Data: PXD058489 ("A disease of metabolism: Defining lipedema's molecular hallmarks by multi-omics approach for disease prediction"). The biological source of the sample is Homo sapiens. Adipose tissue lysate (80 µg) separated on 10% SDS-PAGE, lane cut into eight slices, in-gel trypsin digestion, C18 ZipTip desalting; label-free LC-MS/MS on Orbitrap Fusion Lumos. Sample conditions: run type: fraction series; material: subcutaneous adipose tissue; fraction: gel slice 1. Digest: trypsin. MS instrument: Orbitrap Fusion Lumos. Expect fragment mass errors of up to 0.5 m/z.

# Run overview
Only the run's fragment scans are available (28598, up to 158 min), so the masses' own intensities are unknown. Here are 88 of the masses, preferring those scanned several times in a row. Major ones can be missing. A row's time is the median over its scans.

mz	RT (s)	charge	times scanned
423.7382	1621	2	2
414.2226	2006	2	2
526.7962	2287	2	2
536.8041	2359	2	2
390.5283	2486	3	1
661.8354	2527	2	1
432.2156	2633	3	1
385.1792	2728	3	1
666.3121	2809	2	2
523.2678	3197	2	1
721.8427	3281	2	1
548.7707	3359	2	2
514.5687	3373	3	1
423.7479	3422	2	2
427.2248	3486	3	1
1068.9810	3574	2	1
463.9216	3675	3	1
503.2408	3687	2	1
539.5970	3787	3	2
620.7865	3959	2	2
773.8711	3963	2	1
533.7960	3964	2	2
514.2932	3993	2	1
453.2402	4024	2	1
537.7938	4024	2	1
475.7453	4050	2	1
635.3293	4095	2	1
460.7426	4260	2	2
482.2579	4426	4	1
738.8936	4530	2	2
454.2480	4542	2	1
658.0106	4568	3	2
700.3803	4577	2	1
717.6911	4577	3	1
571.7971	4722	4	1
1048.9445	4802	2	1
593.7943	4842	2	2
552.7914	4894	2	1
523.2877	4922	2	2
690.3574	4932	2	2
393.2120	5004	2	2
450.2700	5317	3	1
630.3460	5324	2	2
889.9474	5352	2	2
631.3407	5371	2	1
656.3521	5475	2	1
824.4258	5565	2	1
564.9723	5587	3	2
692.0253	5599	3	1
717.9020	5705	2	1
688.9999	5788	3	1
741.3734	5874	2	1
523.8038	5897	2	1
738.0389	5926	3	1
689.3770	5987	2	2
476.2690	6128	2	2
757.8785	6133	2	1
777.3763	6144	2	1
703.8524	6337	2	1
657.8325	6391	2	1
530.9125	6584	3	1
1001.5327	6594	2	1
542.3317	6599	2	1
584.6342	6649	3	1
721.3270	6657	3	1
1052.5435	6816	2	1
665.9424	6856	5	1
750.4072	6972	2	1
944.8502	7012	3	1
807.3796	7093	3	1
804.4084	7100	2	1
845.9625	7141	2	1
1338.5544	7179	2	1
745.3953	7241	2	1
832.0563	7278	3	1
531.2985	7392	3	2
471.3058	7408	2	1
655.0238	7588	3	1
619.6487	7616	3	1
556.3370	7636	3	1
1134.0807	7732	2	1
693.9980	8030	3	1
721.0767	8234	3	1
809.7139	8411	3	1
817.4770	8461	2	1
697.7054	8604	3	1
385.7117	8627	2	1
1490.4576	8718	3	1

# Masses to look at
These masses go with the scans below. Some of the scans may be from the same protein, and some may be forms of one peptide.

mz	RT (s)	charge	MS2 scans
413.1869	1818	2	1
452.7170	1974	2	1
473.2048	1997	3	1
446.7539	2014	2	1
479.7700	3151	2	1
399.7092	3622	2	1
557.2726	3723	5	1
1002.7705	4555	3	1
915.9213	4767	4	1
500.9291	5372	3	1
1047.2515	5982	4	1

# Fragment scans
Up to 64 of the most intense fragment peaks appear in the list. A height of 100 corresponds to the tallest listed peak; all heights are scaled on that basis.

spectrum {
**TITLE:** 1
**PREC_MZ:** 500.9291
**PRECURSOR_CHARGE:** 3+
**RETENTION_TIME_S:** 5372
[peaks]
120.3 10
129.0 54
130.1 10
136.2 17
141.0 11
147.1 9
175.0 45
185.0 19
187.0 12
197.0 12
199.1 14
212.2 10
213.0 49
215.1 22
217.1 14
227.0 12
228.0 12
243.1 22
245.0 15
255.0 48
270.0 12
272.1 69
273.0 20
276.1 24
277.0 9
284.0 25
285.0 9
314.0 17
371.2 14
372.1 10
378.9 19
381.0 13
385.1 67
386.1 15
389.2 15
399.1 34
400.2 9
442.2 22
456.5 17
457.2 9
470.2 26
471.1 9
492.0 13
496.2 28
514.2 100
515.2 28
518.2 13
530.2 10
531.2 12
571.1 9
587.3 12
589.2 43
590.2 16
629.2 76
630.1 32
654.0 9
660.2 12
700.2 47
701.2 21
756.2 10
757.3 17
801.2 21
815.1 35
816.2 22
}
Candidate: ETEQTPALIM[Oxidation]VPR (0.99)
Fragment annotation:
y1 175.0
b2-H2O 213.0
y2 272.1
y3 371.2
b4-H2O 470.2
b4-H2O 13C 471.1
y4 518.2
b5-H2O or y10++ 571.1
b5 589.2
b5 13C 590.2
b7 757.3

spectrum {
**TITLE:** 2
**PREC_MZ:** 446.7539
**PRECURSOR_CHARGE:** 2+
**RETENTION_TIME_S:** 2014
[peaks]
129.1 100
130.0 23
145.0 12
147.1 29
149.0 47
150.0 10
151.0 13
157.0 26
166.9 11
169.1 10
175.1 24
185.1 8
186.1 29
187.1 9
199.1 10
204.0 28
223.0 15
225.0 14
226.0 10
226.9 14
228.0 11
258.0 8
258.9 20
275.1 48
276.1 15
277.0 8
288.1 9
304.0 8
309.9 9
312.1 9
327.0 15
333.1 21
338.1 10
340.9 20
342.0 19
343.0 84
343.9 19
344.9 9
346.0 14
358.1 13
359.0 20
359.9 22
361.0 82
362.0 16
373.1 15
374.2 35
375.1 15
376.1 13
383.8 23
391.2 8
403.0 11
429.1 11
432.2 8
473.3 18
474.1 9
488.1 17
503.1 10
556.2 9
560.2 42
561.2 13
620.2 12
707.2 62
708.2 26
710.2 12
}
Candidate: GKFGQVTR (0.98)
Fragment annotation:
y1-H2O 157.0
b2-NH3 169.1
y1 175.1
b2 186.1
y2 276.1
b3 333.1
b4-NH3 373.1
y5 560.2
y5 13C 561.2
y6 707.2
y6 13C 708.2

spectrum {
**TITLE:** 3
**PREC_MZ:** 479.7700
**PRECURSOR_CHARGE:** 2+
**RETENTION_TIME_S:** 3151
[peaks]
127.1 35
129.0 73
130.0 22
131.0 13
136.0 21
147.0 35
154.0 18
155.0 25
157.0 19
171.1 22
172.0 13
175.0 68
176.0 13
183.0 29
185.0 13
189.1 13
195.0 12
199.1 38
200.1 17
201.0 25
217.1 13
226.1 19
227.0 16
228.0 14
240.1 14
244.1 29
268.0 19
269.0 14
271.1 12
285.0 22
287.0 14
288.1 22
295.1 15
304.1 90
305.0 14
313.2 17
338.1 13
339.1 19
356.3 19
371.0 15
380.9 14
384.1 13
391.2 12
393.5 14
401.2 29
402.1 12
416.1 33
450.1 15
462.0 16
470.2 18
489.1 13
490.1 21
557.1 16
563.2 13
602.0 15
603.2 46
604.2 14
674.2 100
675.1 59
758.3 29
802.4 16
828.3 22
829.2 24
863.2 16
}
Candidate: QVGTDGLLR (0.85)
Fragment annotation:
y1-H2O 157.0
y1 175.0
b2 228.0
b3-NH3 268.0
y2-NH3 271.1
b3 285.0
y2 288.1
y3 401.2
y8++ 416.1
y6 674.2

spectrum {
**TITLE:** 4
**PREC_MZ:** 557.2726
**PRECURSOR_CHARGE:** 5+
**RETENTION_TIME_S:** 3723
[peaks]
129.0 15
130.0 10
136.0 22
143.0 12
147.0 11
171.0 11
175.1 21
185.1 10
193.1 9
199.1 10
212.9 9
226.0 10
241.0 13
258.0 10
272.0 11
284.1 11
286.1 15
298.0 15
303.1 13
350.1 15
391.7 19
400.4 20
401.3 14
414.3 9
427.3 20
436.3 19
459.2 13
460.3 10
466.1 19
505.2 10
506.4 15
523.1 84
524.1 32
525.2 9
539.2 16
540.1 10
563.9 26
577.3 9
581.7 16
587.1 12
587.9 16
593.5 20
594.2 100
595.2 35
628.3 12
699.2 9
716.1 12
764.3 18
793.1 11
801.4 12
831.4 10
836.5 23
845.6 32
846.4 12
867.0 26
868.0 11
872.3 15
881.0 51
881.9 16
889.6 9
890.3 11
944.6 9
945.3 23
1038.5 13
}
Candidate: AGPAHAGHTAPMRPSYSAQEGLAGYQR at M+1 (0.90)
Fragment annotation:
b2 129.0
Imm-Y 136.0
y1 175.1
b3 226.0
y2 303.1
b8++ 350.1
b10++ 436.3
y3 466.1
b6 505.2
y4 523.1
y4 13C 524.1
y5 594.2
y5 13C 595.2
b13++ 628.3
b8 699.2
y7 764.3
b17++ 845.6
b18++ 881.0

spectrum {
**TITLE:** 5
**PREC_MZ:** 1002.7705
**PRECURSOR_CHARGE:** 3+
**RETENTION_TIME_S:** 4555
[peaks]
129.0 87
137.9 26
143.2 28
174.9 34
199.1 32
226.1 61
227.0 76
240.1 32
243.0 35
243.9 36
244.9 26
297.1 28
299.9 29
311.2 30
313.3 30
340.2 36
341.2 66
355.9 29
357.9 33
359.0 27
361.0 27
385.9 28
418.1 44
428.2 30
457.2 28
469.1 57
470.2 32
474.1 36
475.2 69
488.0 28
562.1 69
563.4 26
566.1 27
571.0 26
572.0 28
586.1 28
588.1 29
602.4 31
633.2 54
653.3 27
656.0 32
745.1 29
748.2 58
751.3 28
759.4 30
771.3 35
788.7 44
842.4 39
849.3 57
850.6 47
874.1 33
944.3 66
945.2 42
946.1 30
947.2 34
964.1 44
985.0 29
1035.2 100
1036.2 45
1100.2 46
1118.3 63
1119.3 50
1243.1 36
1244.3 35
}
Candidate: EDEKGDDVDDPENQNSALADTDASGGLTK (0.90)
Fragment annotation:
b3-H2O 355.9
y3 361.0
y4 418.1
y5-H2O 457.2
y5 475.2
y6 562.1
y7 633.2
y8 748.2
y9 849.3
y11 1035.2
y11 13C 1036.2
b10 1118.3
b10 13C 1119.3

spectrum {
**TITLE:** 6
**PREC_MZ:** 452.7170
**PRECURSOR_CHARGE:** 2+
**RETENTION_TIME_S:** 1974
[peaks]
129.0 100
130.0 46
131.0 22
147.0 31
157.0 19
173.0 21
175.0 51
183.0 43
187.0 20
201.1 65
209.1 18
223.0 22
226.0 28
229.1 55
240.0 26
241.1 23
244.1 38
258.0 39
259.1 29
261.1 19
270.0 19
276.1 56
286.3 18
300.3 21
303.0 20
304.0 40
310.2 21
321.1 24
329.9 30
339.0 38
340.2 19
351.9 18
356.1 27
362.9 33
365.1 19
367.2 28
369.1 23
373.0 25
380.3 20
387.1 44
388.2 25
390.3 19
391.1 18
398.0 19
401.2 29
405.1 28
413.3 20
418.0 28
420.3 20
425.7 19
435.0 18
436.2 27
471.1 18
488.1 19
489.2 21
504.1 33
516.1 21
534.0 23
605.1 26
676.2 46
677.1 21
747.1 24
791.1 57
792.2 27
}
Candidate: IDAAEEEK (0.99)
Fragment annotation:
y1-H2O 129.0
y1 147.0
a2 201.1
b2 229.1
y2 276.1
y3 405.1
y4 534.0
y5 605.1
y6 676.2
y6 13C 677.1
y7 791.1
y7 13C 792.2

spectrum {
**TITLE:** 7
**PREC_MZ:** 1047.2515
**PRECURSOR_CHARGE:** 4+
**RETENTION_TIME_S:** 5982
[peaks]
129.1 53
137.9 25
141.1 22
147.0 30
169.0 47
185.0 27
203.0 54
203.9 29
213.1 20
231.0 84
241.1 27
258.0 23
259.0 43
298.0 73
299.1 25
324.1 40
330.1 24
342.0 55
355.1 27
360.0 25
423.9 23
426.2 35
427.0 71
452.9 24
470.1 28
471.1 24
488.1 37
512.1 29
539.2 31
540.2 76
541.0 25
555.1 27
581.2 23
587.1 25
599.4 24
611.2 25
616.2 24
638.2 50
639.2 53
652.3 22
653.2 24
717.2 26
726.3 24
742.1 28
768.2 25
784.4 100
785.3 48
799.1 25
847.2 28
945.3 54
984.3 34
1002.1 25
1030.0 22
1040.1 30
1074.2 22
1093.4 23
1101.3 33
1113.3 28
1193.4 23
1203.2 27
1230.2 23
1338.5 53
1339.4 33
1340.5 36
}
Candidate: TEEQKTEVEETAGSVPAEELVEM[Oxidation]DAEPQEAEPAKELVK (0.90)
Fragment annotation:
y1 147.0
a2 203.0
b2 231.0
y3-NH3 or b3-H2O 342.0
b3 360.0
b7++ 423.9
b4-H2O 470.1
y4 488.1
b5 or y5 616.2
b6 717.2
y7 784.4
y7 13C 785.3
b8 945.3
y9 984.3
b9 1074.2
b22++ 1193.4
y12 1338.5
y12 13C 1339.4

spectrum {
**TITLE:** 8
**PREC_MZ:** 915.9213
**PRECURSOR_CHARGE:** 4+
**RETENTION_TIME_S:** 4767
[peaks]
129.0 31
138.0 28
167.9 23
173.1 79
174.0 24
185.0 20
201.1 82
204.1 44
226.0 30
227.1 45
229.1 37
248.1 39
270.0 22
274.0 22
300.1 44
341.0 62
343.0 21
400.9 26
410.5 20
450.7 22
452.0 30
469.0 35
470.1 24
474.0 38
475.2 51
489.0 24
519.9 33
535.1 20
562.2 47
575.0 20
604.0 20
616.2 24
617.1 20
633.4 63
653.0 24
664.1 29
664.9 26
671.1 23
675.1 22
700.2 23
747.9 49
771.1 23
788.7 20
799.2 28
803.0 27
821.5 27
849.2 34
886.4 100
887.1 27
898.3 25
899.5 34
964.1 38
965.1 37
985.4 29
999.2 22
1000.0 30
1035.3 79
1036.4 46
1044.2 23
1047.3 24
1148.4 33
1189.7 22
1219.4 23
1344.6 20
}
Candidate: SLVEPKEDEKGDDVDDPENQNSALADTDASGGLTK at M+1 (0.40) or SLVEPKEDEKGDDVDDPENQN[Deamidated]SALADTDASGGLTK (0.20) or SLVEPKEDEKGDDVDDPEN[Deamidated]QNSALADTDASGGLTK (0.20) or SLVEPKEDEKGDDVDDPENQ[Deamidated]NSALADTDASGGLTK (0.05)
Fragment annotation under the best match:
y1-H2O 129.0
a2 173.1
b2 201.1
y2 248.1
b3 300.1
y5 475.2
y6 562.2
y7-NH3 616.2
y7 633.4
b12++ 664.1
b14++ 771.1
y9 849.2
b16++ 886.4
b8 898.3
b25+++ 899.5
y10 964.1
y11 1035.3
y11 13C 1036.4
b19-H2O++ 1047.3
y12 1148.4
y13 1219.4

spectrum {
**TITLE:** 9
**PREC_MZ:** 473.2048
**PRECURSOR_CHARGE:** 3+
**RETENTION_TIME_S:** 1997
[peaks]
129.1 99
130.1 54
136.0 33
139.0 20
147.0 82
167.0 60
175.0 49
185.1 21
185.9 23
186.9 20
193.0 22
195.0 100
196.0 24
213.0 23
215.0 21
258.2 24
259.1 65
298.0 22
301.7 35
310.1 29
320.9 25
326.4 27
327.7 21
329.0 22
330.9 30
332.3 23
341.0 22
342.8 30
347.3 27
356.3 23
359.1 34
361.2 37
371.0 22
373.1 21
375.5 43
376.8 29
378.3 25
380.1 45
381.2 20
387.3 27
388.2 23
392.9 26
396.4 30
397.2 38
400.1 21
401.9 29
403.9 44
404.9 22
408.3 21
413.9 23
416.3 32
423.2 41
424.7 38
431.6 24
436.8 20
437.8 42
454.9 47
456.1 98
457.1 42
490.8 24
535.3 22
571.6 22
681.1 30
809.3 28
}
Candidate: EM[Oxidation]ANM[Oxidation]KEEFEK (0.98)
Fragment annotation:
y1-H2O 129.1
y1 147.0
y2-H2O 258.2
y5++ 341.0
y3 423.2
y9++ or b9++ 571.6
y5 681.1
y6 809.3

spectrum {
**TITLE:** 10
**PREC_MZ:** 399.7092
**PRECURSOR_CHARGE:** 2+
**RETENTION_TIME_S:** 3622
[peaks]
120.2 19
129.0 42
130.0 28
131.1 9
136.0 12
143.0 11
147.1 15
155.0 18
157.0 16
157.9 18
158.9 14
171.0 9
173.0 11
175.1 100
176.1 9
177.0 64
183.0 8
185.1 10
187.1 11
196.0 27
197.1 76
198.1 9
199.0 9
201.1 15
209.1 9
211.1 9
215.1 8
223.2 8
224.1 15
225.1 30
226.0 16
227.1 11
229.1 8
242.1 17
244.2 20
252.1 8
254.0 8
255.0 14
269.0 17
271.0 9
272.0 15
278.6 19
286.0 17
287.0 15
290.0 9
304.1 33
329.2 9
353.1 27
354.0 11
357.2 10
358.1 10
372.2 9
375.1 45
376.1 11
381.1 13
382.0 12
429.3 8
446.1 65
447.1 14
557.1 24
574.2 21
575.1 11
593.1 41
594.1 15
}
Candidate: [Gln->pyro-Glu]-QLQAAER (0.99)
Fragment annotation:
y1 175.1
a2 197.1
b2 225.1
y2-H2O 286.0
y2 304.1
b3 353.1
y3 375.1
y3 13C 376.1
y4-NH3 429.3
y4 446.1
y4 13C 447.1
y5 574.2

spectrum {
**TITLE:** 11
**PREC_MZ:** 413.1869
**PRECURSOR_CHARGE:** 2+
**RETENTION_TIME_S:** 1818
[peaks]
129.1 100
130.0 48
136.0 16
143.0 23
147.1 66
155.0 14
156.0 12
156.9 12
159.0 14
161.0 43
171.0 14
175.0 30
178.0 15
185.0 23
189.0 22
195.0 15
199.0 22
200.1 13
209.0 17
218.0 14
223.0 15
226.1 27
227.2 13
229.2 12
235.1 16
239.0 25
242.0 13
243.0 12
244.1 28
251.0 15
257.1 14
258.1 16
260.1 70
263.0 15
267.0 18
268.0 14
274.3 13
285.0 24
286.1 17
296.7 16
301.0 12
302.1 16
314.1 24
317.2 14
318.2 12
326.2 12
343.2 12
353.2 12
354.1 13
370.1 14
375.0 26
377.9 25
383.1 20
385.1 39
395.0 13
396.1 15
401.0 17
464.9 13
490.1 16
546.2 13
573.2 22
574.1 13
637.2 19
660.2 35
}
Candidate: TSM[Oxidation]DDLK (0.99)
Fragment annotation:
y1-H2O 129.1
y1 147.1
a2 161.0
b2-H2O 171.0
b2 189.0
y2 260.1
y4 490.1
y5 637.2

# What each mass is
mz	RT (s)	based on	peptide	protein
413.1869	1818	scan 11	TSM[Oxidation]DDLK	LAMA4
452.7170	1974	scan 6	IDAAEEEK	TNNI2
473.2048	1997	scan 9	EM[Oxidation]ANM[Oxidation]KEEFEK	MYH1 (or a close relative)
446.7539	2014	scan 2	GKFGQVTR	LAMA4
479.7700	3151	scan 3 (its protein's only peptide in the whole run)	QVGTDGLLR	ASXL1 (rests on one peptide)
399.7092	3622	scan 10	[Gln->pyro-Glu]-QLQAAER	LAMA4
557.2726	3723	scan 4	AGPAHAGHTAPMRPSYSAQEGLAGYQR at M+1	TNS1
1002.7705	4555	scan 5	EDEKGDDVDDPENQNSALADTDASGGLTK	AKAP12
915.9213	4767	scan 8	SLVEPKEDEKGDDVDDPENQNSALADTDASGGLTK at M+1 (only a guess)	AKAP12, if the peptide is right
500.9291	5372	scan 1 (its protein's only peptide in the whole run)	ETEQTPALIM[Oxidation]VPR	BNC1 (rests on one peptide)
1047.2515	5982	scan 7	TEEQKTEVEETAGSVPAEELVEM[Oxidation]DAEPQEAEPAKELVK	AKAP12

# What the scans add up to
- Scans 2, 10 and 11: 3 peptides of Laminin subunit alpha-4 (LAMA4, Q16363). These scans cover residues 718-724, 850-856 and 1067-1074 of its 1823 residues.
- Scans 5 and 7: 2 peptides of A-kinase anchor protein 12 (AKAP12, Q02952). These scans cover residues 428-465 and 1697-1725 of its 1782 residues. Scan 8 may belong here too.